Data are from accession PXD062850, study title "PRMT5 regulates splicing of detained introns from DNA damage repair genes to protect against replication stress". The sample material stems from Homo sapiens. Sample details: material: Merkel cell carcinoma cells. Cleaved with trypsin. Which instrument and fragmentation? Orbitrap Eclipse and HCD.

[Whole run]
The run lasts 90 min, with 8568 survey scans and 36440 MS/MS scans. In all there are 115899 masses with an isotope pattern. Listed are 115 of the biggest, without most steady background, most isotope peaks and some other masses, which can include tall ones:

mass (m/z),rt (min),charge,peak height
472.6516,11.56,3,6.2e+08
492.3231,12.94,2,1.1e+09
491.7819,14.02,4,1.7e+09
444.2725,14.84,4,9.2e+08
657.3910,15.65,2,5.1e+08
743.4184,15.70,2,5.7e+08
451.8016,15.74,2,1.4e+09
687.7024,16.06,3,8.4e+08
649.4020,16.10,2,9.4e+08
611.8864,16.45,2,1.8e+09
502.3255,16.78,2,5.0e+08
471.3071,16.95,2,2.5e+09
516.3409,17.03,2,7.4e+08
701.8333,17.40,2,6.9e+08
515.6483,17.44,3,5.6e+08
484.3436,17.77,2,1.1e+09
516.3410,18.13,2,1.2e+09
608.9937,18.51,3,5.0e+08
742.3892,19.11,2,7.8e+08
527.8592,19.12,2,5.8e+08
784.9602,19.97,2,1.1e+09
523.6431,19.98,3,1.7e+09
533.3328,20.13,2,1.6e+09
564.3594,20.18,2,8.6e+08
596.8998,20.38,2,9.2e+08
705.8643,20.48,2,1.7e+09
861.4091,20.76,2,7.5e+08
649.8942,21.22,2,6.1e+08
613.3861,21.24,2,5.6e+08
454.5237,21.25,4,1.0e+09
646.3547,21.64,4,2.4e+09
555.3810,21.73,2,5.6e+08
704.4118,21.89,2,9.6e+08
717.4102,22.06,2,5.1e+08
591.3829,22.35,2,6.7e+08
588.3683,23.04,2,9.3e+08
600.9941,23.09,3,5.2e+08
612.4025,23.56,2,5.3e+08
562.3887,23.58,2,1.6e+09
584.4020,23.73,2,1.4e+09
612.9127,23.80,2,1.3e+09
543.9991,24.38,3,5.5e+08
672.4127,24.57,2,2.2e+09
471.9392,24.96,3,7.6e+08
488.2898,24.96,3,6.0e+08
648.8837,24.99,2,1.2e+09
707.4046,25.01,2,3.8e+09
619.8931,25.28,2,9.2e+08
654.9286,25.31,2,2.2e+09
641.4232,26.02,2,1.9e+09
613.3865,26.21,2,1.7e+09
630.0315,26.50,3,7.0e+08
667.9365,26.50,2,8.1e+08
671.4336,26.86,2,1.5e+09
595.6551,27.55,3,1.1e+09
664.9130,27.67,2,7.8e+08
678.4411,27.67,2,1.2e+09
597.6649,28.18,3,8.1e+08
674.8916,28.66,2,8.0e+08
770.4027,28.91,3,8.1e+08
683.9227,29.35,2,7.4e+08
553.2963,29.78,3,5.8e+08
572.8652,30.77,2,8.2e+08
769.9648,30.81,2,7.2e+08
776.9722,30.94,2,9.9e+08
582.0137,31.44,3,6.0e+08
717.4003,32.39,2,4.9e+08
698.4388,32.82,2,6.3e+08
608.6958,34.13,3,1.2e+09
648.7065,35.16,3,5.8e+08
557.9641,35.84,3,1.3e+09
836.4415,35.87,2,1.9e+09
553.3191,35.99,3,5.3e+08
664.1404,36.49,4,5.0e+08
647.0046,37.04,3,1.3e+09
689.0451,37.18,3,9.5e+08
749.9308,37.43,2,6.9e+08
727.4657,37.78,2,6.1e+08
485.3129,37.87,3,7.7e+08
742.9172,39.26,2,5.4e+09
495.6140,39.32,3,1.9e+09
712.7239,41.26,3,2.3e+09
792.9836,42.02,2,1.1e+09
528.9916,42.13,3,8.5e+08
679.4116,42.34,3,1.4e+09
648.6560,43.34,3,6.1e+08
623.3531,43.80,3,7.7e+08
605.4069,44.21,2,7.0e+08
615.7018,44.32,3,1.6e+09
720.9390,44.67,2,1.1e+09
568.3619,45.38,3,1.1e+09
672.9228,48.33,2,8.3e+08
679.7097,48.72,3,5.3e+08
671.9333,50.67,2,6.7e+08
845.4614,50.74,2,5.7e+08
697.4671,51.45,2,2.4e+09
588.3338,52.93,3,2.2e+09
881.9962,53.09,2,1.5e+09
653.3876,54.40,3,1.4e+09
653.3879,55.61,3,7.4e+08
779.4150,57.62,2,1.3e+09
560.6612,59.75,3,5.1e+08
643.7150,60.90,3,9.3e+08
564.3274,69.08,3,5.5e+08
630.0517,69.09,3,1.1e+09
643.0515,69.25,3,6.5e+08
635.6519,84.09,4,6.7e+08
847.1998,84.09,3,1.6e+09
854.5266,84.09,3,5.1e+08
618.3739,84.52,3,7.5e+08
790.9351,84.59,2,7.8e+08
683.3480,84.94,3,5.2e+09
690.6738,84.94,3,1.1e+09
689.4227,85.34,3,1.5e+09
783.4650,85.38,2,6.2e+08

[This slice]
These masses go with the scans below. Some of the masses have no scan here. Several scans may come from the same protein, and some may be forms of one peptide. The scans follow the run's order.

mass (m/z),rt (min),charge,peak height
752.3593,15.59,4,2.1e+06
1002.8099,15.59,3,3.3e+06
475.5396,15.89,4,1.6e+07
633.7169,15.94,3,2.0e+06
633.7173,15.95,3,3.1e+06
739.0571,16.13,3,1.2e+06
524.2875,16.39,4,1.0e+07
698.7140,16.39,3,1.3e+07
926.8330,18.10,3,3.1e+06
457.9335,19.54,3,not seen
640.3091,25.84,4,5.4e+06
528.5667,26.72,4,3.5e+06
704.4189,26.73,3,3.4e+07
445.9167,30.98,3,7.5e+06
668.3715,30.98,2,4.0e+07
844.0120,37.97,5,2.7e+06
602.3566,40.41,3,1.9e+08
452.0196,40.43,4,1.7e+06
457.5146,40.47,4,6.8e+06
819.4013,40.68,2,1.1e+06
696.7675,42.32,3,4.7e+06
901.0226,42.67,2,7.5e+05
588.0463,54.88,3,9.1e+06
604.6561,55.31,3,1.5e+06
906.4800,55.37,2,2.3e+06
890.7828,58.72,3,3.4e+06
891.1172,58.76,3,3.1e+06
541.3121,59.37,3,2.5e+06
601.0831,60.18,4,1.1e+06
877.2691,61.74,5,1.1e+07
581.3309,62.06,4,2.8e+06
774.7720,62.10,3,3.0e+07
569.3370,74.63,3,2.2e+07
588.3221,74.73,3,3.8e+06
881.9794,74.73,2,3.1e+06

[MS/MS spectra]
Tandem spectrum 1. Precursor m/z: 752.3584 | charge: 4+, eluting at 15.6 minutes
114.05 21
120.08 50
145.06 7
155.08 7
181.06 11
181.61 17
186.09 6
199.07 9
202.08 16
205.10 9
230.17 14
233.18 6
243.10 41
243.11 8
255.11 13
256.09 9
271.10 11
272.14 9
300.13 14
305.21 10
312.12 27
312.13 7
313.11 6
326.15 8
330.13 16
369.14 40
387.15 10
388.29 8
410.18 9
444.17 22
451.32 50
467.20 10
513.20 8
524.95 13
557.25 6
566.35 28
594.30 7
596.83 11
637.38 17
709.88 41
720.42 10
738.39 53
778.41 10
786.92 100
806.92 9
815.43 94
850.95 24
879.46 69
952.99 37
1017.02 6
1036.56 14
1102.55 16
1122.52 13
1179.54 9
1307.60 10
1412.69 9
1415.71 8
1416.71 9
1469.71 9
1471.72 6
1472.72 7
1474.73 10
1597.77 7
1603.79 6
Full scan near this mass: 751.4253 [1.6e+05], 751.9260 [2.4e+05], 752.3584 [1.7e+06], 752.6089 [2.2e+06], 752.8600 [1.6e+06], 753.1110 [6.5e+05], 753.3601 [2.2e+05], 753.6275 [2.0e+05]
Fragment annotation: 451.32 = y1 +K[TMTpro] | 566.35 = y2 +D | 637.38 = y3 +A | 1036.56 = y7 | 596.83 = y8^2 +R | 709.88 = y10^2 +PE | 738.39 = y11^2 +G | 786.92 = y12^2 +P | 524.95 = y12^3 | 815.43 = y13^2 +G | 850.95 = y14^2 +A | 879.46 = y15^2 +G | 952.99 = y16^2 +F | 1017.02 = y18^2 +GA | 1102.55 = y21^2 +GGG | 114.05 = b1 +[Acetyl]-A | 243.10 = b2 +E | 330.13 = b3 +S | 387.15 = b4 +G | 444.17 = b5 +G | 720.42 = y4-H2O | 778.41 = y12-NH3^2 | 806.92 = y13-NH3^2 | 312.12 = b3-H2O | 369.14 = b4-H2O | 513.20 = b6-H2O | 145.06 = SG internal | 155.08 = GP internal | 186.09 = GGA internal | 202.08 = NS internal | 205.10 = FG internal | 243.11 = GGAG internal | 594.30 = PERPN internal | 120.08 = imm(F) | 305.21 = tag ion
Candidate sequences:
1. [Acetyl]-AESGGSSGGAGGGGAFGAGPGPERPNSTADK[TMTpro] [confident]
Source protein: Kelch-like protein 26 (KLHL26, Q53HC5)

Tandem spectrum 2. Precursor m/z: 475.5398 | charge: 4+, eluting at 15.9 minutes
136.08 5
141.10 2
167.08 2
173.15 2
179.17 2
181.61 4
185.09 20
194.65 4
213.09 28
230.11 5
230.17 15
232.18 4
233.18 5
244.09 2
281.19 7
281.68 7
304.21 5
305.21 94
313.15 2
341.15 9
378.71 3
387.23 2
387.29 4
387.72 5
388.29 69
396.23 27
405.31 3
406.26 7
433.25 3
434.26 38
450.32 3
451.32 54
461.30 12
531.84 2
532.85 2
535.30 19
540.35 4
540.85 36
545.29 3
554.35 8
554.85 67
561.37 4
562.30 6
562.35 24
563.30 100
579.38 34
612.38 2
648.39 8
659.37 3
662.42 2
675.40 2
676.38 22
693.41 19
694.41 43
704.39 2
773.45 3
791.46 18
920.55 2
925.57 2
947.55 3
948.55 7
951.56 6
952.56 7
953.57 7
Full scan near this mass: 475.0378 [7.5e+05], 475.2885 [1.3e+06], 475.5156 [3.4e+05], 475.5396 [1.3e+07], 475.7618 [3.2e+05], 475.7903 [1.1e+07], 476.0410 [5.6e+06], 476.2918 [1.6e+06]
Fragment annotation: 451.32 = y1 +K[TMTpro] | 579.38 = y2 +Q | 694.41 = y3 +D | 791.46 = y4 +P | 396.23 = y4^2 | 612.38 = y5^2 +K[TMTpro] | 434.26 = b1 +[TMTpro]-E | 563.30 = b2 +E | 676.38 = b3 +L | 554.85 = b4^2 +K[TMTpro] | 561.37 = y2-H2O | 562.35 = y2-NH3 | 281.68 = y2-NH3^2 | 773.45 = y4-H2O | 387.23 = y4-H2O^2 | 387.72 = y4-NH3^2 | 545.29 = b2-H2O | 406.26 = a1 | 535.30 = a2 | 648.39 = a3 | 185.09 = PD-CO internal | 213.09 = PD internal | 244.09 = DQ internal | 341.15 = PDQ internal | 305.21 = tag ion
Candidate sequences:
1. [TMTpro]-EELK[TMTpro]PDQK[TMTpro] [confident]
Source protein: Signal recognition particle subunit SRP68 (SRP68, Q9UHB9)

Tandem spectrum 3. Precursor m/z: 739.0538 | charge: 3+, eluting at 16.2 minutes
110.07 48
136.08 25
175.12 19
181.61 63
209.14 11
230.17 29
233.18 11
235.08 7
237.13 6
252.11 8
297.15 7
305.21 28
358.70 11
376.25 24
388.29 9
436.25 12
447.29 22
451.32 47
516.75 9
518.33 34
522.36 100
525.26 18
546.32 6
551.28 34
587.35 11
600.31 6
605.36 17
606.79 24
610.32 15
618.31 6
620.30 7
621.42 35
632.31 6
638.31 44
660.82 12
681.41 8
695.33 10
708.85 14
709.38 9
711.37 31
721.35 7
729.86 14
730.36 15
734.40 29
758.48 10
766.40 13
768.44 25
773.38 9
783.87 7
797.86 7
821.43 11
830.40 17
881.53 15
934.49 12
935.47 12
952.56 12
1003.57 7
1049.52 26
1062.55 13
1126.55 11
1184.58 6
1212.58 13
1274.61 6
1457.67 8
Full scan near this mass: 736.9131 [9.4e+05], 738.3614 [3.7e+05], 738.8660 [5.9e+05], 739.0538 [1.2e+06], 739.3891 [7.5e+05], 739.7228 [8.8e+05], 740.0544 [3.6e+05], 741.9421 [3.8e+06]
Fragment annotation: 451.32 = y1 +K[TMTpro] | 522.36 = y2 +A | 621.42 = y3 +V | 758.48 = y4 +H | 1003.57 = y6 +MN | 376.25 = b1 +[TMTpro]-A | 447.29 = b2 +A | 518.33 = b3 +A | 605.36 = b4 +S | 734.40 = b5 +E | 821.43 = b6 +S | 935.47 = b7 +N | 1049.52 = b8 +N | 1212.58 = b9 +Y | 1457.67 = b11 +MN | 797.86 = b12^2 +H | 587.35 = b4-H2O | 1184.58 = a9 | 209.14 = HV-CO internal | 237.13 = HV internal | 252.11 = NH internal | 110.07 = imm(H) | 136.08 = imm(Y) | 305.21 = tag ion
Candidate sequences:
1. [TMTpro]-AAASESNNYMNHVAK[TMTpro] [confident]
Source protein: D-glucuronyl C5-epimerase (GLCE, O94923)

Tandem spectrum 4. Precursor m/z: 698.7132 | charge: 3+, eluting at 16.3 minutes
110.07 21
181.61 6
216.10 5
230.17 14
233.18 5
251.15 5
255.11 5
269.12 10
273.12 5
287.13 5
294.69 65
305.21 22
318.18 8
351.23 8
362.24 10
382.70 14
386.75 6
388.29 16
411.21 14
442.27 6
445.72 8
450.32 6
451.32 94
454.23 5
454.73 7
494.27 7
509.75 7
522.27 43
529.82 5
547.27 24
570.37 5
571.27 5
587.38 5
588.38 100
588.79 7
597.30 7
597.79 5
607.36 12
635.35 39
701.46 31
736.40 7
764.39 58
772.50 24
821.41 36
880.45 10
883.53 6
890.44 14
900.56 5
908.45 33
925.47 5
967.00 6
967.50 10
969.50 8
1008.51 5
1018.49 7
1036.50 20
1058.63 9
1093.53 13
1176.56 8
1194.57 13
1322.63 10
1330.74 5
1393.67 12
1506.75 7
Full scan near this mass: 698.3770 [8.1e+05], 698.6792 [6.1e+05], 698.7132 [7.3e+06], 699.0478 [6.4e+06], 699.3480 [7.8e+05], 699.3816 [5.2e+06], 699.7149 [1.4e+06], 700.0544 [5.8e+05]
Fragment annotation: 451.32 = y1 +K[TMTpro] | 588.38 = y2 +H | 294.69 = y2^2 | 701.46 = y3 +L | 351.23 = y3^2 | 772.50 = y4 +A | 386.75 = y4^2 | 900.56 = y5 +Q | 1058.63 = y7 +GT | 529.82 = y7^2 | 1330.74 = y10 +GSQ | 362.24 = b1 +[TMTpro]-G | 522.27 = b2 +C[Carbamidomethyl] | 635.35 = b3 +L | 764.39 = b4 +E | 821.41 = b5 +G | 908.45 = b6 +S | 1036.50 = b7 +Q | 1093.53 = b8 +G | 1194.57 = b9 +T | 1322.63 = b10 +Q | 1393.67 = b11 +A | 1506.75 = b12 +L | 570.37 = y2-H2O | 883.53 = y5-NH3 | 442.27 = y5-NH3^2 | 890.44 = b6-H2O | 1018.49 = b7-H2O | 1176.56 = b9-H2O | 494.27 = a2 | 607.36 = a3 | 736.40 = a4 | 880.45 = a6 | 1008.51 = a7 | 216.10 = SQ internal | 251.15 = LH internal | 255.11 = GSQ-H2O internal | 269.12 = QGT-H2O internal | 273.12 = GSQ internal | 287.13 = QGT internal | 110.07 = imm(H) | 305.21 = tag ion
Candidate sequences:
1. [TMTpro]-GC[Carbamidomethyl]LEGSQGTQALHK[TMTpro] [confident]
Source protein: Nuclear receptor 2C2-associated protein (NR2C2AP, Q86WQ0)

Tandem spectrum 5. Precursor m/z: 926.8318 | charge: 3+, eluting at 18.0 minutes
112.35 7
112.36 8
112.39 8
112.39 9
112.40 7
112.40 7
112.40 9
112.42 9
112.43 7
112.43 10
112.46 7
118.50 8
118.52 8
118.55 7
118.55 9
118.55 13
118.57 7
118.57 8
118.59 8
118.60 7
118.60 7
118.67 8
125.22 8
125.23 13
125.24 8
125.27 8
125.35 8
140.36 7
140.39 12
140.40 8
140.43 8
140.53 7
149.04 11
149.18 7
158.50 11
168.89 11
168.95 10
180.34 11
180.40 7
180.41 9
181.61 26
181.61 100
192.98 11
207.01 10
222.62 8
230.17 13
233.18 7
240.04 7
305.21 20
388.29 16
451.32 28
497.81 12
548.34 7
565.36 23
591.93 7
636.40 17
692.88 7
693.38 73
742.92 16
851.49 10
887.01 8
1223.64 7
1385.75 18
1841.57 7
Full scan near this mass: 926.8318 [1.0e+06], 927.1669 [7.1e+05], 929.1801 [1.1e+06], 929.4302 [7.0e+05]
Fragment annotation: 451.32 = y1 +K[TMTpro] | 565.36 = y2 +N | 636.40 = y3 +A | 851.49 = y5 +SQ | 1223.64 = y9 | 497.81 = b3^2 +[TMTpro]-K[TMTpro]QE | 1385.75 = b6 +EFD | 693.38 = b6^2 | 742.92 = b7^2 +V | 548.34 = y2-NH3 | 305.21 = tag ion
Candidate sequences:
1. [TMTpro]-K[TMTpro]QEEFDVANNGSSQANK[TMTpro] [confident]
Source protein: Tripeptidyl-peptidase 2 (TPP2, P29144)

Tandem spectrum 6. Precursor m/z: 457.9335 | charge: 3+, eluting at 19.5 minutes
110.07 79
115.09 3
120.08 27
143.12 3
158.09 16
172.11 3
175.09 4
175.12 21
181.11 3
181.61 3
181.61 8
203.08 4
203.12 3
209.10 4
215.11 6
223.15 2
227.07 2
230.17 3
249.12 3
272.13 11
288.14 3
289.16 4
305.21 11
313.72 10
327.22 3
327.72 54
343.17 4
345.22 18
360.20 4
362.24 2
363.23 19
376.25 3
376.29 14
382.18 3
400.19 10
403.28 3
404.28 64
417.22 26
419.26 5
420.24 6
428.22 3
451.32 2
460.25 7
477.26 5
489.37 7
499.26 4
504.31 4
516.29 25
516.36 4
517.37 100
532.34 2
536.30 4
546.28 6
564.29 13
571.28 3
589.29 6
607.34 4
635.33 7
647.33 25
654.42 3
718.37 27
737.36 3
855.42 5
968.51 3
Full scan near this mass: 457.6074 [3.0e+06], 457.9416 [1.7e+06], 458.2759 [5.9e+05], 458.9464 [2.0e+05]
Fragment annotation: 175.12 = y1 +R | 289.16 = y3 +GG | 360.20 = y4 +A | 417.22 = y5 +G | 516.29 = y6 +V | 647.33 = y7 +M | 718.37 = y8 +A | 855.42 = y9 +H | 428.22 = y9^2 | 968.51 = y10 +L | 404.28 = b1 +[TMTpro]-V | 517.37 = b2 +L | 654.42 = b3 +H | 327.72 = b3^2 | 363.23 = b4^2 +A | 158.09 = y1-NH3 | 215.11 = y2-NH3 | 272.13 = y3-NH3 | 343.17 = y4-NH3 | 400.19 = y5-NH3 | 499.26 = y6-NH3 | 376.29 = a1 | 489.37 = a2 | 175.09 = AM-CO internal | 181.11 = HA-CO internal | 203.08 = AM internal | 209.10 = HA internal | 288.14 = MVG internal | 110.07 = imm(H) | 305.21 = tag ion
Candidate sequences:
1. [TMTpro]-VLHAMVGAGGR [confident]
Source protein: Kelch-like protein 26 (KLHL26, Q53HC5)

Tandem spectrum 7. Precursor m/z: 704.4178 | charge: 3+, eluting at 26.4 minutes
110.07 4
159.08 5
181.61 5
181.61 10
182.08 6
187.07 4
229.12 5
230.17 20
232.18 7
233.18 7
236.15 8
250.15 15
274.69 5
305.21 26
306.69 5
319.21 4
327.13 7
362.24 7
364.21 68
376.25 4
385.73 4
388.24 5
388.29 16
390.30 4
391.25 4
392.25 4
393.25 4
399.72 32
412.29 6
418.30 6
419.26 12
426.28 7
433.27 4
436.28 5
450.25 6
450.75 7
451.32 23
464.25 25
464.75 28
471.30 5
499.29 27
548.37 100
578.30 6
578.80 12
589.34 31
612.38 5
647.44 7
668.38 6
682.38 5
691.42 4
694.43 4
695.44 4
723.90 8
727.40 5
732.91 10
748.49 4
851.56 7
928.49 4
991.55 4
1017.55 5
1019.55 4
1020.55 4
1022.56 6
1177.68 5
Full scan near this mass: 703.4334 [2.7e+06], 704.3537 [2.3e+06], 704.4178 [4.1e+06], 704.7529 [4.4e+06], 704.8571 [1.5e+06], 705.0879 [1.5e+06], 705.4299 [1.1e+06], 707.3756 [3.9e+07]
Fragment annotation: 451.32 = y1 +K[TMTpro] | 548.37 = y2 +P | 274.69 = y2^2 | 647.44 = y3 +V | 748.49 = y4 +T | 419.26 = b1 +[TMTpro]-N | 851.56 = b2 +K[TMTpro] | 426.28 = b2^2 | 1177.68 = b5 +PND | 589.34 = b5^2 | 682.38 = b6^2 +W | 732.91 = b7^2 +T | 723.90 = b7-H2O^2 | 327.13 = PND internal | 305.21 = tag ion
Candidate sequences:
1. [TMTpro]-NK[TMTpro]PNDWTVPK[TMTpro] [confident]
Source protein: D-glucuronyl C5-epimerase (GLCE, O94923)

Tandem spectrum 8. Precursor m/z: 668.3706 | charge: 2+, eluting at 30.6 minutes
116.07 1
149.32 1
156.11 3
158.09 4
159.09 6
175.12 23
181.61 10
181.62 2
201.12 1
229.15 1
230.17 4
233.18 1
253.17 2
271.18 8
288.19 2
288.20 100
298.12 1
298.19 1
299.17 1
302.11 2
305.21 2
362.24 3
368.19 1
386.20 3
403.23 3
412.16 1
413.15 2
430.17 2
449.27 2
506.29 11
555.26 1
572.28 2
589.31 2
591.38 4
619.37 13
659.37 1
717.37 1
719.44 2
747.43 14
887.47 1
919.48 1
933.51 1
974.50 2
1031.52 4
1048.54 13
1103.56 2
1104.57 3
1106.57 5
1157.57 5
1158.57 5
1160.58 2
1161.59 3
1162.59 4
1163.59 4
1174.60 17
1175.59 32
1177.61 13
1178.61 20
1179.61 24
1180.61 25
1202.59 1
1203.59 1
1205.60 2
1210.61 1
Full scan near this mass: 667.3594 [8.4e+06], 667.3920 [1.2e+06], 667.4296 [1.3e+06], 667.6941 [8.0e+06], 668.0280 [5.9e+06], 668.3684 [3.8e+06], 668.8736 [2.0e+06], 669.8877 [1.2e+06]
Fragment annotation: 175.12 = y1 +R | 288.20 = y2 +L | 403.23 = y3 +D | 589.31 = y4 +W | 717.37 = y5 +Q | 887.47 = y7 +GI | 974.50 = y8 +S | 362.24 = b1 +[TMTpro]-G | 449.27 = b2 +S | 506.29 = b3 +G | 619.37 = b4 +I | 747.43 = b5 +Q | 933.51 = b6 +W | 1048.54 = b7 +D | 158.09 = y1-NH3 | 271.18 = y2-NH3 | 386.20 = y3-NH3 | 572.28 = y4-NH3 | 591.38 = a4 | 719.44 = a5 | 659.37 = precursor-H2O^2 | 299.17 = GIQ internal | 302.11 = WD internal | 430.17 = QWD internal | 159.09 = imm(W) | 305.21 = tag ion
Candidate sequences:
1. [TMTpro]-GSGIQWDLR [confident]
Source protein: NADH dehydrogenase [ubiquinone] iron-sulfur protein 2, mitochondrial (NDUFS2, O75306)

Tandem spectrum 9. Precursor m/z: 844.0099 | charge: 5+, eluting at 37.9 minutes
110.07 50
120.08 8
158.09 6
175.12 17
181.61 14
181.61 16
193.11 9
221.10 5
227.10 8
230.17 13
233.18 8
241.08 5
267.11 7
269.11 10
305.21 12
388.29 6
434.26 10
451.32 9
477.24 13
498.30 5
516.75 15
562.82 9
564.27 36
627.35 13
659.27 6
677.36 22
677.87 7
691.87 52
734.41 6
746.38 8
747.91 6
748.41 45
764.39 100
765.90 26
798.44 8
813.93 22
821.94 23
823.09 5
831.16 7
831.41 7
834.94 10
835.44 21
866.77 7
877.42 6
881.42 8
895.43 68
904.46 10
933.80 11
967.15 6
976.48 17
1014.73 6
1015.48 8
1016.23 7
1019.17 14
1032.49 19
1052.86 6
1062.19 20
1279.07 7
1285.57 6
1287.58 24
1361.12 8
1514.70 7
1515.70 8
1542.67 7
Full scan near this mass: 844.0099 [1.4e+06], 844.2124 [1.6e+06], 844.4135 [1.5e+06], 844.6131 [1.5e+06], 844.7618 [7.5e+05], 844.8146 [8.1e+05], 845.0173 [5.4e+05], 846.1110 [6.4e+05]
Fragment annotation: 175.12 = y1 +R | 477.24 = y5 | 564.27 = y6 +S | 677.36 = y7 +I | 764.39 = y8 +S | 895.43 = y9 +M | 1032.49 = y10 +H | 516.75 = y10^2 | 1287.58 = y23^2 | 1361.12 = y24^2 +F | 434.26 = b1 +[TMTpro]-E | 498.30 = b3^2 +K[TMTpro]E | 562.82 = b4^2 +E | 627.35 = b5^2 +E | 691.87 = b6^2 +E | 748.41 = b7^2 +L | 821.94 = b8^2 +F | 823.09 = b15^3 | 866.77 = b16^3 +M | 904.46 = b17^3 +L | 976.48 = b19^3 +SE | 1019.17 = b20^3 +Q | 1062.19 = b21^3 +E | 158.09 = y1-NH3 | 746.38 = y8-H2O | 877.42 = y9-H2O | 1279.07 = y23-NH3^2 | 227.10 = PE internal | 267.11 = EH internal | 269.11 = HM internal | 110.07 = imm(H) | 120.08 = imm(F) | 305.21 = tag ion
Candidate sequences:
1. [TMTpro]-EK[TMTpro]EEEELFPESERPEMLSEQEHMSISGSSAR [confident]
Source protein: Poly(U)-binding-splicing factor PUF60 (PUF60, Q9UHX1)

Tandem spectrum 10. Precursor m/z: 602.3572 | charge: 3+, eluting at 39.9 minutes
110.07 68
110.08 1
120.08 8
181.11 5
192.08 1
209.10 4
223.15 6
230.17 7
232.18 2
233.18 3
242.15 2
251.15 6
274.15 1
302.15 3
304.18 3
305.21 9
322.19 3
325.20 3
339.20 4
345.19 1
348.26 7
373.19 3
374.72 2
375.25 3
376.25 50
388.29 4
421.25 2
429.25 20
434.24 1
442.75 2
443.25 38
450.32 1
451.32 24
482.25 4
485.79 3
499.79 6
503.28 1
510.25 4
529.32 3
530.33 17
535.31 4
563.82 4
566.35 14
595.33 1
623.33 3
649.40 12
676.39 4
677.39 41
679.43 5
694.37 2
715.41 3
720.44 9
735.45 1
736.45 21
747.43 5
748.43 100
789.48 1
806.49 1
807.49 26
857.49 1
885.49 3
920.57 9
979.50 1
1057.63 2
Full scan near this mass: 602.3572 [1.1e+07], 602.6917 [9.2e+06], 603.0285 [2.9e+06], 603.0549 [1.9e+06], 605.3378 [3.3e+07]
Fragment annotation: 451.32 = y1 +K[TMTpro] | 566.35 = y2 +D | 679.43 = y3 +L | 736.45 = y4 +G | 807.49 = y5 +A | 920.57 = y6 +L | 1057.63 = y7 +H | 529.32 = y7^2 | 715.41 = y11^2 | 376.25 = b1 +[TMTpro]-A | 530.33 = b3 +PG | 677.39 = b4 +F | 748.43 = b5 +A | 885.49 = b6 +H | 443.25 = b6^2 | 499.79 = b7^2 +L | 535.31 = b8^2 +A | 563.82 = b9^2 +G | 789.48 = y5-H2O | 434.24 = b6-H2O^2 | 348.26 = a1 | 649.40 = a4 | 720.44 = a5 | 857.49 = a6 | 181.11 = AH-CO internal | 209.10 = AH internal | 223.15 = HL-CO internal | 242.15 = LAG internal | 251.15 = HL internal | 302.15 = PGF internal | 322.19 = AHL internal | 373.19 = PGFA internal | 510.25 = PGFAH internal | 623.33 = PGFAHL internal | 110.07 = imm(H) | 120.08 = imm(F) | 305.21 = tag ion
Candidate sequences:
1. [TMTpro]-APGFAHLAGLDK[TMTpro] [confident]
Source protein: NADH dehydrogenase [ubiquinone] iron-sulfur protein 2, mitochondrial (NDUFS2, O75306)

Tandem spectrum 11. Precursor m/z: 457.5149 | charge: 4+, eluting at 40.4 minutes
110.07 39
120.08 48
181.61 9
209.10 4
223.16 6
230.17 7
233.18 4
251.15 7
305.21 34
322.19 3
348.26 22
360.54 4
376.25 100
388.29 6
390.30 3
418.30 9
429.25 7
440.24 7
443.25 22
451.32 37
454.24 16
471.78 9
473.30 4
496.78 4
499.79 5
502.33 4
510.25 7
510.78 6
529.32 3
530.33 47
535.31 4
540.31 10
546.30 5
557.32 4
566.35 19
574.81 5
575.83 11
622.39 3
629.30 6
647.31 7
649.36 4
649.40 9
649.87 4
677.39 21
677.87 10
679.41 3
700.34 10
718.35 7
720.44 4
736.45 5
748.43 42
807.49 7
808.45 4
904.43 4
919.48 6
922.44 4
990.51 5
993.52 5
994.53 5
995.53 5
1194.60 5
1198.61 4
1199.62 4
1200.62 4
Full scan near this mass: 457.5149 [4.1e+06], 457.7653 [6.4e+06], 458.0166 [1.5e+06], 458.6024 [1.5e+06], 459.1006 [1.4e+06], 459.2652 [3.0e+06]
Fragment annotation: nothing assigned
Candidate sequences: none found

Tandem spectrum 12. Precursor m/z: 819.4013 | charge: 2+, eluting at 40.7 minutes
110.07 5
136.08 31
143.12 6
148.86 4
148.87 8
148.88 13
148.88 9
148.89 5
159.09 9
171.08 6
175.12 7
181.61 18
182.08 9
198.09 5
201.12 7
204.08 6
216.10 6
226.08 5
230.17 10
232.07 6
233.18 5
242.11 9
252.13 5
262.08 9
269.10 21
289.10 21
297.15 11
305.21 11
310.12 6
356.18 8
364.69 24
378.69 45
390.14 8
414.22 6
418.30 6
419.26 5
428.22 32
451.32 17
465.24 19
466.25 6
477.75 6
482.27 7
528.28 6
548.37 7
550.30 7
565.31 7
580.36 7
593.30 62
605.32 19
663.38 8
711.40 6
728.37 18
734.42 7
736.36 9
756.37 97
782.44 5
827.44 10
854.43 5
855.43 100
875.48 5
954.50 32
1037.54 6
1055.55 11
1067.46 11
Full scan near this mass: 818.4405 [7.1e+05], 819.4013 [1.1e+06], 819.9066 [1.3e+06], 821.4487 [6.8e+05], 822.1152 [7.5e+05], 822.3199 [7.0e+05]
Fragment annotation: 182.08 = y1 +Y | 465.24 = b1 +[TMTpro]-C[Carbamidomethyl] | 593.30 = b2 +Q | 756.37 = b3 +Y | 855.43 = b4 +V | 954.50 = b5 +V | 1055.55 = b6 +T | 1037.54 = b6-H2O | 565.31 = a2 | 728.37 = a3 | 827.44 = a4 | 201.12 = VT internal | 204.08 = C[Carbamidomethyl]A-CO internal | 232.07 = C[Carbamidomethyl]A internal | 262.08 = TC[Carbamidomethyl] internal | 289.10 = C[Carbamidomethyl]AG internal | 390.14 = TC[Carbamidomethyl]AG internal | 136.08 = imm(Y) | 305.21 = tag ion
Candidate sequences:
1. [TMTpro]-C[Carbamidomethyl]QYVVTC[Carbamidomethyl]AGLY [confident]
Source protein: L-2-hydroxyglutarate dehydrogenase, mitochondrial (L2HGDH, Q9H9P8)

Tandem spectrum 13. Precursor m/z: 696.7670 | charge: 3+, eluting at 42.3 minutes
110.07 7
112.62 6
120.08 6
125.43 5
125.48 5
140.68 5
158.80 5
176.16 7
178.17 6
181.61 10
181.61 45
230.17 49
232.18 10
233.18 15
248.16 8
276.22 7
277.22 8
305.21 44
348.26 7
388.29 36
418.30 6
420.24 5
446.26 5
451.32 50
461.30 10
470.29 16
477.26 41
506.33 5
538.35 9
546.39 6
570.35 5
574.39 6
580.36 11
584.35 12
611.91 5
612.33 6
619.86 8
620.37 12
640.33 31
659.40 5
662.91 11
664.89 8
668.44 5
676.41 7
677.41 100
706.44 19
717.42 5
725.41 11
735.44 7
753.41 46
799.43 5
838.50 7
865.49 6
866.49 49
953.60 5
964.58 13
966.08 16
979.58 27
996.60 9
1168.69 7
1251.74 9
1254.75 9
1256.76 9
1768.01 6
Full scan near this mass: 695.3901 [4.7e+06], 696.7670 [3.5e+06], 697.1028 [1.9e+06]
Fragment annotation: 451.32 = y1 +K[TMTpro] | 580.36 = y2 +E | 677.41 = y3 +P | 611.91 = y5^2 +LK[TMTpro] | 668.44 = y6^2 +L | 477.26 = b2 +[TMTpro]-GD | 640.33 = b3 +Y | 753.41 = b4 +L | 866.49 = b5 +L | 979.58 = b6 +L | 706.44 = b7^2 +K[TMTpro] | 659.40 = y3-H2O | 612.33 = a3 | 725.41 = a4 | 838.50 = a5 | 546.39 = LK[TMTpro] internal | 305.21 = tag ion
Candidate sequences:
1. [TMTpro]-GDYLLLK[TMTpro]PEK[TMTpro] [confident]
Source protein: L-2-hydroxyglutarate dehydrogenase, mitochondrial (L2HGDH, Q9H9P8)

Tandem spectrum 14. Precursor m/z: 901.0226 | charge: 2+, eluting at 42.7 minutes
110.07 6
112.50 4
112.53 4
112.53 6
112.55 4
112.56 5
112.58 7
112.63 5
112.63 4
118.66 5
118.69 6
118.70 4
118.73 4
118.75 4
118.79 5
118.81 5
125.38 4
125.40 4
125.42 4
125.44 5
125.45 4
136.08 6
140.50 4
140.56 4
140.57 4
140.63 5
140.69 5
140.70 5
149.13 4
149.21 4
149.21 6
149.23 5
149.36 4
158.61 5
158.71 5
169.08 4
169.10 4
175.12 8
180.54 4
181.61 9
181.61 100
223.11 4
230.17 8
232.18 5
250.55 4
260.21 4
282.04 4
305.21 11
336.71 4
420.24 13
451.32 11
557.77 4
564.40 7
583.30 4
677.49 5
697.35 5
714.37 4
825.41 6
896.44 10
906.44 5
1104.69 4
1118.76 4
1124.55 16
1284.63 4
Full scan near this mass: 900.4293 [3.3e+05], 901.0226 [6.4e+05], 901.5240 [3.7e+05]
Fragment annotation: 451.32 = y1 +K[TMTpro] | 564.40 = y2 +L | 677.49 = y3 +I | 1104.69 = y7 | 420.24 = b1 +[TMTpro]-D | 583.30 = b2 +Y | 697.35 = b3 +N | 825.41 = b4 +Q | 896.44 = b5 +A | 1124.55 = b7 +VE | 136.08 = imm(Y) | 305.21 = tag ion
Candidate sequences:
1. [TMTpro]-DYNQAVEILK[TMTpro] [confident]
Source protein: Intraflagellar transport protein 88 homolog (IFT88, Q13099)

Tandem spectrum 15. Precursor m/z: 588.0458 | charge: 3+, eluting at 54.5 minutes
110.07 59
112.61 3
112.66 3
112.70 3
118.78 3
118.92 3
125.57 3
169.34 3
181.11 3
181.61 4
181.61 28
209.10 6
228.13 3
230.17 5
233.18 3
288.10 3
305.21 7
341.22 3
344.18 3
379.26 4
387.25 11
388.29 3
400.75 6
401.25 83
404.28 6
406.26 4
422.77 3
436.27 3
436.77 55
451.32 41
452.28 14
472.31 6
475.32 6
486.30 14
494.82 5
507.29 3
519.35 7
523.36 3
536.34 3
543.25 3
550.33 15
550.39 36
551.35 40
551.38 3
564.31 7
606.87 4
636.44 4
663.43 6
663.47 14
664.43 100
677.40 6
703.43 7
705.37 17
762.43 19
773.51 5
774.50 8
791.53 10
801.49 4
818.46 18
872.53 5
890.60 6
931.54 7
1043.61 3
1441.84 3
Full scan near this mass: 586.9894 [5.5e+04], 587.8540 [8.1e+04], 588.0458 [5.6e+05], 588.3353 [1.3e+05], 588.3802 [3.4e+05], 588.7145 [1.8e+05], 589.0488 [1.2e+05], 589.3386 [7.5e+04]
Fragment annotation: 451.32 = y1 +K[TMTpro] | 550.39 = y2 +V | 663.47 = y3 +L | 791.53 = y4 +Q | 890.60 = y5 +V | 452.28 = b1 +[TMTpro]-F | 551.35 = b2 +V | 664.43 = b3 +L | 801.49 = b4 +H | 401.25 = b4^2 | 872.53 = b5 +A | 436.77 = b5^2 | 486.30 = b6^2 +V | 550.33 = b7^2 +Q | 606.87 = b8^2 +L | 773.51 = y4-H2O | 774.50 = y4-NH3 | 523.36 = a2 | 636.44 = a3 | 181.11 = HA-CO internal | 209.10 = HA internal | 228.13 = VQ internal | 341.22 = VQL internal | 110.07 = imm(H) | 305.21 = tag ion
Candidate sequences:
1. [TMTpro]-FVLHAVQLVK[TMTpro] [confident]
Source protein: Tripeptidyl-peptidase 2 (TPP2, P29144)

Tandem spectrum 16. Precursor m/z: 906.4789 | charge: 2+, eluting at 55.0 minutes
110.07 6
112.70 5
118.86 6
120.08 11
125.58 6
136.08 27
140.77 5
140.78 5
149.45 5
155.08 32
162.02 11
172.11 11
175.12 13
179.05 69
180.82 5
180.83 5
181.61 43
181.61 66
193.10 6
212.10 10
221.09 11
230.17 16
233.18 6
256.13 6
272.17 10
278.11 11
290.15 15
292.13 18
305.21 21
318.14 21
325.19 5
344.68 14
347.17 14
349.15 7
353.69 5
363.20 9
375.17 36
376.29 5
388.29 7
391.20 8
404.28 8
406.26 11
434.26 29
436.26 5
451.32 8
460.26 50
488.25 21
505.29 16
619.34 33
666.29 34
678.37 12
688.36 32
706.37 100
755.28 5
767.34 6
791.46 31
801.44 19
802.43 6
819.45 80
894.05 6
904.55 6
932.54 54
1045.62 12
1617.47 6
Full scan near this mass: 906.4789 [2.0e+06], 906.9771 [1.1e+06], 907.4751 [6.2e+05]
Fragment annotation: 179.05 = y1 +C[Carbamidomethyl] | 292.13 = y2 +L | 349.15 = y3 +G | 666.29 = y6 +PGY | 767.34 = y7 +T | 434.26 = b1 +[TMTpro]-E | 505.29 = b2 +A | 619.34 = b3 +N | 706.37 = b4 +S | 819.45 = b5 +I | 932.54 = b6 +I | 1045.62 = b7 +I | 688.36 = b4-H2O | 801.44 = b5-H2O | 802.43 = b5-NH3 | 406.26 = a1 | 678.37 = a4 | 791.46 = a5 | 904.55 = a6 | 155.08 = PG internal | 193.10 = GY-CO internal | 221.09 = GY internal | 256.13 = TPG internal | 278.11 = GYG internal | 318.14 = PGY internal | 375.17 = PGYG internal | 391.20 = GYGL internal | 488.25 = PGYGL internal | 136.08 = imm(Y) | 305.21 = tag ion
Candidate sequences:
1. [TMTpro]-EANSIIITPGYGLC[Carbamidomethyl] [confident]
Source protein: NAD(P) transhydrogenase, mitochondrial (NNT, Q13423)

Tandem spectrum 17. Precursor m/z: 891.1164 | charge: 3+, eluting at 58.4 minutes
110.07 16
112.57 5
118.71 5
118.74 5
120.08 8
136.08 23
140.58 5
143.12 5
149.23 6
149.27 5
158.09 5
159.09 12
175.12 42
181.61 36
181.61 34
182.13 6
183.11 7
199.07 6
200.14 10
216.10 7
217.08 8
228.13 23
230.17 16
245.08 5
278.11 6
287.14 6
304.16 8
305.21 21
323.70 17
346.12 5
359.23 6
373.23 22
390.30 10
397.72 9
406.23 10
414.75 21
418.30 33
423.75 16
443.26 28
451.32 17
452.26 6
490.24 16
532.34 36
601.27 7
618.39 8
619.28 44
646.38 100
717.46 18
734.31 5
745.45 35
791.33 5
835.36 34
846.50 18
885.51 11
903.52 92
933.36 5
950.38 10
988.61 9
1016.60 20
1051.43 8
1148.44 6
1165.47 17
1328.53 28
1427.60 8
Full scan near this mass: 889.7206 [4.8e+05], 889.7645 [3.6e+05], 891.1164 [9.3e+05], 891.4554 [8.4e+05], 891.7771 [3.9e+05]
Fragment annotation: 175.12 = y1 +R | 304.16 = y2 +E | 490.24 = y3 +W | 619.28 = y4 +E | 734.31 = y5 +D | 835.36 = y6 +T | 950.38 = y7 +D | 1051.43 = y8 +T | 1165.47 = y9 +N | 1328.53 = y10 +Y | 1427.60 = y11 +V | 418.30 = b1 +[TMTpro]-L | 532.34 = b2 +N | 646.38 = b3 +N | 745.45 = b4 +V | 846.50 = b5 +T | 903.52 = b6 +G | 1016.60 = b7 +I | 158.09 = y1-NH3 | 287.14 = y2-NH3 | 601.27 = y4-H2O | 933.36 = y7-NH3 | 1148.44 = y9-NH3 | 885.51 = b6-H2O | 390.30 = a1 | 618.39 = a3 | 717.46 = a4 | 988.61 = a7 | 199.07 = TD-H2O internal | 200.14 = VQ-CO internal | 216.10 = NT internal | 217.08 = TD internal | 228.13 = VQ internal | 245.08 = DE internal | 278.11 = YN internal | 346.12 = TDE internal | 136.08 = imm(Y) | 159.09 = imm(W) | 305.21 = tag ion
Candidate sequences:
1. [TMTpro]-LNNVTGIVQVYNTDTDEWER isolated at M+1 [confident]
Source protein: Kelch-like protein 26 (KLHL26, Q53HC5)

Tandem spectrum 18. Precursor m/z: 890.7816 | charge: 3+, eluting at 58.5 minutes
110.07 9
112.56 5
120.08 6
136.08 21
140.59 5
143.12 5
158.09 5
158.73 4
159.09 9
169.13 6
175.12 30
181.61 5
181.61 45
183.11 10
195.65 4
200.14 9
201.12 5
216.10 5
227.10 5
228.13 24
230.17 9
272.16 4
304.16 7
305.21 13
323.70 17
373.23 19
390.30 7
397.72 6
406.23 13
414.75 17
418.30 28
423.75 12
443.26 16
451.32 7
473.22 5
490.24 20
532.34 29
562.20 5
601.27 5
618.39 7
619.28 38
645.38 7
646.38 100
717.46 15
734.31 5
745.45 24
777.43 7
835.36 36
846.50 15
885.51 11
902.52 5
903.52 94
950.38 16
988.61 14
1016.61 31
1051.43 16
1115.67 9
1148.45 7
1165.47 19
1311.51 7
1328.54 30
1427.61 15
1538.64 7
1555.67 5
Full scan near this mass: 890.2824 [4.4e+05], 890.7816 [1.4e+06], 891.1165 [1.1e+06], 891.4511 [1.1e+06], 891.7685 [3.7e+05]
Fragment annotation: 175.12 = y1 +R | 304.16 = y2 +E | 490.24 = y3 +W | 619.28 = y4 +E | 734.31 = y5 +D | 835.36 = y6 +T | 950.38 = y7 +D | 1051.43 = y8 +T | 1165.47 = y9 +N | 1328.54 = y10 +Y | 1427.61 = y11 +V | 1555.67 = y12 +Q | 418.30 = b1 +[TMTpro]-L | 532.34 = b2 +N | 646.38 = b3 +N | 745.45 = b4 +V | 846.50 = b5 +T | 903.52 = b6 +G | 1016.61 = b7 +I | 1115.67 = b8 +V | 158.09 = y1-NH3 | 473.22 = y3-NH3 | 601.27 = y4-H2O | 1148.45 = y9-NH3 | 1311.51 = y10-NH3 | 1538.64 = y12-NH3 | 885.51 = b6-H2O | 390.30 = a1 | 618.39 = a3 | 717.46 = a4 | 988.61 = a7 | 183.11 = VT-H2O internal | 200.14 = VQ-CO internal | 201.12 = VT internal | 216.10 = NT internal | 228.13 = VQ internal | 272.16 = TGI internal | 136.08 = imm(Y) | 159.09 = imm(W) | 305.21 = tag ion
Candidate sequences:
1. [TMTpro]-LNNVTGIVQVYNTDTDEWER [confident]
Source protein: Kelch-like protein 26 (KLHL26, Q53HC5)

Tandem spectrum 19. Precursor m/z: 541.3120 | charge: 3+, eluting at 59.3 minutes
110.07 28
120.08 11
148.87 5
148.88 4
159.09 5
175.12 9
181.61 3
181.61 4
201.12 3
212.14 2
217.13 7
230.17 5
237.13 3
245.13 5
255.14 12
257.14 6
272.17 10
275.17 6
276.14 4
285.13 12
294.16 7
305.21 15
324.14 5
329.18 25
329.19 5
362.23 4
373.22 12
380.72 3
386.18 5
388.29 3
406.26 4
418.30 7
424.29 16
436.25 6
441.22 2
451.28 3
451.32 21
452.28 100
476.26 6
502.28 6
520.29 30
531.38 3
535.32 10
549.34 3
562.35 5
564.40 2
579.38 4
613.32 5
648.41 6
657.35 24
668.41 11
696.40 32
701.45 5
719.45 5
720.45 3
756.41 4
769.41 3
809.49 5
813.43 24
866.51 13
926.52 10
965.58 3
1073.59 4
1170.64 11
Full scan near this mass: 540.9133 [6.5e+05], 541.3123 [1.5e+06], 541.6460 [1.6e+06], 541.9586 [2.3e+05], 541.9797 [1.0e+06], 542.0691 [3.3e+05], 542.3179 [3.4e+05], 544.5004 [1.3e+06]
Fragment annotation: 175.12 = y1 +R | 272.17 = y2 +P | 373.22 = y3 +T | 520.29 = y4 +F | 657.35 = y5 +H | 329.18 = y5^2 | 756.41 = y6 +V | 813.43 = y7 +G | 926.52 = y8 +L | 1073.59 = y9 +F | 1170.64 = y10 +P | 452.28 = b1 +[TMTpro]-F | 549.34 = b2 +P | 696.40 = b3 +F | 809.49 = b4 +L | 866.51 = b5 +G | 965.58 = b6 +V | 255.14 = y2-NH3 | 502.28 = y4-H2O | 424.29 = a1 | 668.41 = a3 | 217.13 = PF-CO internal | 237.13 = VH internal | 245.13 = PF internal | 257.14 = HF-CO internal | 285.13 = HF internal | 294.16 = GVH internal | 386.18 = HFT internal | 441.22 = GVHF internal | 110.07 = imm(H) | 120.08 = imm(F) | 305.21 = tag ion
Candidate sequences:
1. [TMTpro]-FPFLGVHFTPR [confident]
Source protein: L-2-hydroxyglutarate dehydrogenase, mitochondrial (L2HGDH, Q9H9P8)

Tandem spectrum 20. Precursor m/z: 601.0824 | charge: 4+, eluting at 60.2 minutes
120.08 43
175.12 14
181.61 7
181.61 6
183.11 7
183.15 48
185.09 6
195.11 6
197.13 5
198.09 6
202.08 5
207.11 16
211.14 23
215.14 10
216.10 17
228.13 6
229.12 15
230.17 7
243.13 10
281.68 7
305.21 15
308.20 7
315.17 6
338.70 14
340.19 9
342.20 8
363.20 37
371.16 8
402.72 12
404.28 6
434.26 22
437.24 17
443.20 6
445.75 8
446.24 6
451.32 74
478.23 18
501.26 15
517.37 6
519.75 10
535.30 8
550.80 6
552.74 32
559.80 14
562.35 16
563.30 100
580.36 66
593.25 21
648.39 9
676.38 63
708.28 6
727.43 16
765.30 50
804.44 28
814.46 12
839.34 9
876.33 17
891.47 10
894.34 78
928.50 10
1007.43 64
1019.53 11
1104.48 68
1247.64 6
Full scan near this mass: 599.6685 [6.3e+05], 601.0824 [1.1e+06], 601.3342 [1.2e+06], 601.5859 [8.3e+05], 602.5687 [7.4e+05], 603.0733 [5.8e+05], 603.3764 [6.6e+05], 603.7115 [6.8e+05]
Fragment annotation: 451.32 = y1 +K[TMTpro] | 580.36 = y2 +E | 727.43 = y3 +F | 814.46 = y4 +S | 928.50 = y5 +N | 434.26 = b1 +[TMTpro]-E | 563.30 = b2 +E | 676.38 = b3 +L | 804.44 = b4 +Q | 891.47 = b5 +S | 1019.53 = b6 +Q | 1247.64 = b8 +VE | 562.35 = y2-H2O | 281.68 = y2-H2O^2 | 535.30 = a2 | 648.39 = a3 | 315.17 = SQV internal | 342.20 = VEL internal | 120.08 = imm(F) | 305.21 = tag ion
Candidate sequences:
1. [TMTpro]-EELQSQVELLNSFEK[TMTpro] [confident]
Source protein: Tripeptidyl-peptidase 2 (TPP2, P29144)

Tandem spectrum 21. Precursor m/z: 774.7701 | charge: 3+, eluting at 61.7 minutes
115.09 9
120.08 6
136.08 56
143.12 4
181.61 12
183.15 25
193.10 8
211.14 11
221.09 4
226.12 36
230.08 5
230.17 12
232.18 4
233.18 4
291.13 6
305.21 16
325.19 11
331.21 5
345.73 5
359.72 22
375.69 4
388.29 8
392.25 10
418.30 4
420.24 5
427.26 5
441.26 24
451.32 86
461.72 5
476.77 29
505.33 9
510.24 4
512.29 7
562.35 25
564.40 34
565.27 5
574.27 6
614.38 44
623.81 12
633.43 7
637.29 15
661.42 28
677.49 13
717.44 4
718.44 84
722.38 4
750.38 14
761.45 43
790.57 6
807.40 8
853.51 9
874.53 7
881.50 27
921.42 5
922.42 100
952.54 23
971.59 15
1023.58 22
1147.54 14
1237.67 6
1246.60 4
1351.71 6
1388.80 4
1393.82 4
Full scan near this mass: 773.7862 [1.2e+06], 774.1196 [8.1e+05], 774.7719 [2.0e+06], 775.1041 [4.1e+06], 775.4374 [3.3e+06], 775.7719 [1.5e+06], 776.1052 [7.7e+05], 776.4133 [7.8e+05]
Fragment annotation: 451.32 = y1 +K[TMTpro] | 614.38 = y2 +Y | 761.45 = y3 +F | 874.53 = y4 +I | 971.59 = y5 +P | 392.25 = b1 +[TMTpro]-S | 505.33 = b2 +L | 562.35 = b3 +G | 661.42 = b4 +V | 718.44 = b5 +G | 881.50 = b6 +Y | 952.54 = b7 +A | 1023.58 = b8 +A | 1237.67 = b10 +VD | 1351.71 = b11 +N | 633.43 = a4 | 853.51 = a6 | 183.15 = PI-CO internal | 193.10 = GY-CO internal | 211.14 = PI internal | 221.09 = GY internal | 230.08 = DN internal | 325.19 = NPI internal | 120.08 = imm(F) | 136.08 = imm(Y) | 305.21 = tag ion
Candidate sequences:
1. [TMTpro]-SLGVGYAAVDNPIFYK[TMTpro] [confident]
Source protein: NAD(P) transhydrogenase, mitochondrial (NNT, Q13423)

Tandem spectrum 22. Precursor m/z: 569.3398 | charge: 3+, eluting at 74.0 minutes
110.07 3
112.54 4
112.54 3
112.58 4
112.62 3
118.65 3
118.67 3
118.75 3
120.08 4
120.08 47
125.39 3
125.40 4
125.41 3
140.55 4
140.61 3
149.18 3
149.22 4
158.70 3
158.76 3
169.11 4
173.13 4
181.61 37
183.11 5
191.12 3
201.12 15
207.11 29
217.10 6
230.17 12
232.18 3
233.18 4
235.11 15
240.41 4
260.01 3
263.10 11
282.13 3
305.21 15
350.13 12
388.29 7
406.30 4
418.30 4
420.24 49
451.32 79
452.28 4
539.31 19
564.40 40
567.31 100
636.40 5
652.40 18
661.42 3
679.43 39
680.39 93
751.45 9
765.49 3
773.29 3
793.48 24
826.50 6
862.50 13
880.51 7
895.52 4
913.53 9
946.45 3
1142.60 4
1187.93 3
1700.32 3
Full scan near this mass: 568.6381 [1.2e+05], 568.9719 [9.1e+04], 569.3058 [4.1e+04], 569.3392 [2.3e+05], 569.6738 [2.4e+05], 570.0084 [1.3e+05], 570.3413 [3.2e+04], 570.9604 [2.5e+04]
Fragment annotation: 451.32 = y1 +K[TMTpro] | 564.40 = y2 +L | 679.43 = y3 +D | 826.50 = y4 +F | 913.53 = y5 +S | 420.24 = b1 +[TMTpro]-D | 567.31 = b2 +F | 680.39 = b3 +I | 793.48 = b4 +I | 880.51 = b5 +S | 1142.60 = b7 +FD | 661.42 = y3-H2O | 895.52 = y5-H2O | 862.50 = b5-H2O | 539.31 = a2 | 652.40 = a3 | 765.49 = a4 | 173.13 = IS-CO internal | 183.11 = IS-H2O internal | 201.12 = IS internal | 207.11 = SF-CO internal | 217.10 = SF-H2O internal | 235.11 = SF internal | 263.10 = FD internal | 350.13 = SFD internal | 120.08 = imm(F) | 305.21 = tag ion
Candidate sequences:
1. [TMTpro]-DFIISFDLK[TMTpro] [confident]
Source protein: D-glucuronyl C5-epimerase (GLCE, O94923)

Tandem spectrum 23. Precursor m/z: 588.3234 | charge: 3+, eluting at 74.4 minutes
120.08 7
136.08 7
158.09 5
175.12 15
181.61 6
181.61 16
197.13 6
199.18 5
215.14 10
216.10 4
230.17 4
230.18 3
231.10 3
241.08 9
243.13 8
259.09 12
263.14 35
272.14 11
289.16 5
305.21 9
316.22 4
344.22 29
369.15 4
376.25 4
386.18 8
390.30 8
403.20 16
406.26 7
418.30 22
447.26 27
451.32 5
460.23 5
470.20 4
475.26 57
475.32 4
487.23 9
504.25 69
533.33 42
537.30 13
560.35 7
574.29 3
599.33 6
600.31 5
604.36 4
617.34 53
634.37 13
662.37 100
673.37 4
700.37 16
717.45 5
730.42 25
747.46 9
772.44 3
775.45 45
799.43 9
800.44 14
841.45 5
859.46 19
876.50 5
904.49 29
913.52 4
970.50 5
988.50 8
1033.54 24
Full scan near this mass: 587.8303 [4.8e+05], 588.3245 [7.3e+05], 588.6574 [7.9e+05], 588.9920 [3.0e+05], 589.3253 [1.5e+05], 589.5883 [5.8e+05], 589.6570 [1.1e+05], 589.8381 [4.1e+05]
Fragment annotation: 175.12 = y1 +R | 289.16 = y2 +N | 403.20 = y3 +N | 504.25 = y4 +T | 617.34 = y5 +L | 730.42 = y6 +L | 859.46 = y7 +E | 988.50 = y8 +E | 418.30 = b1 +[TMTpro]-L | 533.33 = b2 +D | 662.37 = b3 +E | 775.45 = b4 +L | 904.49 = b5 +E | 1033.54 = b6 +E | 158.09 = y1-NH3 | 272.14 = y2-NH3 | 386.18 = y3-NH3 | 487.23 = y4-NH3 | 599.33 = y5-H2O | 600.31 = y5-NH3 | 841.45 = y7-H2O | 970.50 = y8-H2O | 390.30 = a1 | 634.37 = a3 | 747.46 = a4 | 876.50 = a5 | 197.13 = LT-H2O internal | 215.14 = LT internal | 216.10 = TN internal | 231.10 = EE-CO internal | 241.08 = EE-H2O internal | 243.13 = EL internal | 259.09 = EE internal | 305.21 = tag ion
Candidate sequences:
1. [TMTpro]-LDELEELLTNNR [confident]
Source protein: NADH dehydrogenase [ubiquinone] iron-sulfur protein 2, mitochondrial (NDUFS2, O75306)

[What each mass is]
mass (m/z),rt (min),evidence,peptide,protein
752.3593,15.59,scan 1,[Acetyl]-AESGGSSGGAGGGGAFGAGPGPERPNSTADK[TMTpro],KLHL26
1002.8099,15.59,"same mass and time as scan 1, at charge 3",[Acetyl]-AESGGSSGGAGGGGAFGAGPGPERPNSTADK[TMTpro],KLHL26
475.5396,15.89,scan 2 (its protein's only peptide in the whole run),[TMTpro]-EELK[TMTpro]PDQK[TMTpro],SRP68 (rests on one peptide)
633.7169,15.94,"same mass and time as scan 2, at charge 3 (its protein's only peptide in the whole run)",[TMTpro]-EELK[TMTpro]PDQK[TMTpro],SRP68 (rests on one peptide)
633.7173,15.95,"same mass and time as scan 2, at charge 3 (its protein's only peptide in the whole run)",[TMTpro]-EELK[TMTpro]PDQK[TMTpro],SRP68 (rests on one peptide)
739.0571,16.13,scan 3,[TMTpro]-AAASESNNYMNHVAK[TMTpro],GLCE
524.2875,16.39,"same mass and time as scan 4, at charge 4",[TMTpro]-GC[Carbamidomethyl]LEGSQGTQALHK[TMTpro],NR2C2AP
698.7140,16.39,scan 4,[TMTpro]-GC[Carbamidomethyl]LEGSQGTQALHK[TMTpro],NR2C2AP
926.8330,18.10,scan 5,[TMTpro]-K[TMTpro]QEEFDVANNGSSQANK[TMTpro],TPP2
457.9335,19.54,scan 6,[TMTpro]-VLHAMVGAGGR,KLHL26
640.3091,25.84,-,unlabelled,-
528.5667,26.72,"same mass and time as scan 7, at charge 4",[TMTpro]-NK[TMTpro]PNDWTVPK[TMTpro],GLCE
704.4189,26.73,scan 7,[TMTpro]-NK[TMTpro]PNDWTVPK[TMTpro],GLCE
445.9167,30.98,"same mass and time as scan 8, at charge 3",[TMTpro]-GSGIQWDLR,NDUFS2
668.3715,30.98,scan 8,[TMTpro]-GSGIQWDLR,NDUFS2
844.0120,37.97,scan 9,[TMTpro]-EK[TMTpro]EEEELFPESERPEMLSEQEHMSISGSSAR,PUF60
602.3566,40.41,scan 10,[TMTpro]-APGFAHLAGLDK[TMTpro],NDUFS2
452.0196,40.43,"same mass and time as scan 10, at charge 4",[TMTpro]-APGFAHLAGLDK[TMTpro],NDUFS2
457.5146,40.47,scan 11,unlabelled,-
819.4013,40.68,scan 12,[TMTpro]-C[Carbamidomethyl]QYVVTC[Carbamidomethyl]AGLY,L2HGDH
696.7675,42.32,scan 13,[TMTpro]-GDYLLLK[TMTpro]PEK[TMTpro],L2HGDH
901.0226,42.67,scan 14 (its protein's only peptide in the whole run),[TMTpro]-DYNQAVEILK[TMTpro],IFT88 (rests on one peptide)
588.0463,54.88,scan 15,[TMTpro]-FVLHAVQLVK[TMTpro],TPP2
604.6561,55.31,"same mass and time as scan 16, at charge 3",[TMTpro]-EANSIIITPGYGLC[Carbamidomethyl],NNT
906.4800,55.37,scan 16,[TMTpro]-EANSIIITPGYGLC[Carbamidomethyl],NNT
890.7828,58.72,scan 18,[TMTpro]-LNNVTGIVQVYNTDTDEWER,KLHL26
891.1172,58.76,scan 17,[TMTpro]-LNNVTGIVQVYNTDTDEWER isolated at M+1,KLHL26
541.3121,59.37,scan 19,[TMTpro]-FPFLGVHFTPR,L2HGDH
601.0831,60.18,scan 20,[TMTpro]-EELQSQVELLNSFEK[TMTpro],TPP2
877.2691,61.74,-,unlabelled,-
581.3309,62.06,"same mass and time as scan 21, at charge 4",[TMTpro]-SLGVGYAAVDNPIFYK[TMTpro],NNT
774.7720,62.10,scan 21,[TMTpro]-SLGVGYAAVDNPIFYK[TMTpro],NNT
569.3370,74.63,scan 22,[TMTpro]-DFIISFDLK[TMTpro],GLCE
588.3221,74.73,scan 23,[TMTpro]-LDELEELLTNNR,NDUFS2
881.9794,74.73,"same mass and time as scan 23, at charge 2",[TMTpro]-LDELEELLTNNR,NDUFS2

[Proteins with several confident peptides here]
- Scans 1, 6, 17 and 18: 3 peptides of Kelch-like protein 26 (KLHL26, Q53HC5). These scans cover residues 2-32, 499-509 and 571-590 of its 615 residues.
- Scans 3, 7 and 22: 3 peptides of D-glucuronyl C5-epimerase (GLCE, O94923). These scans cover residues 56-70, 245-254 and 291-299 of its 617 residues.
- Scans 5, 15 and 20: 3 peptides of Tripeptidyl-peptidase 2 (TPP2, P29144). These scans cover residues 152-168, 172-186 and 688-697 of its 1249 residues.
- Scans 8, 10 and 23: 3 peptides of NADH dehydrogenase [ubiquinone] iron-sulfur protein 2, mitochondrial (NDUFS2, O75306). These scans cover residues 255-266, 295-303 and 426-437 of its 463 residues.
- Scans 12, 13 and 19: 3 peptides of L-2-hydroxyglutarate dehydrogenase, mitochondrial (L2HGDH, Q9H9P8). These scans cover residues 252-262, 283-292 and 308-318 of its 463 residues.
- Scans 16 and 21: 2 peptides of NAD(P) transhydrogenase, mitochondrial (NNT, Q13423). These scans cover residues 923-936 and 1044-1059 of its 1086 residues.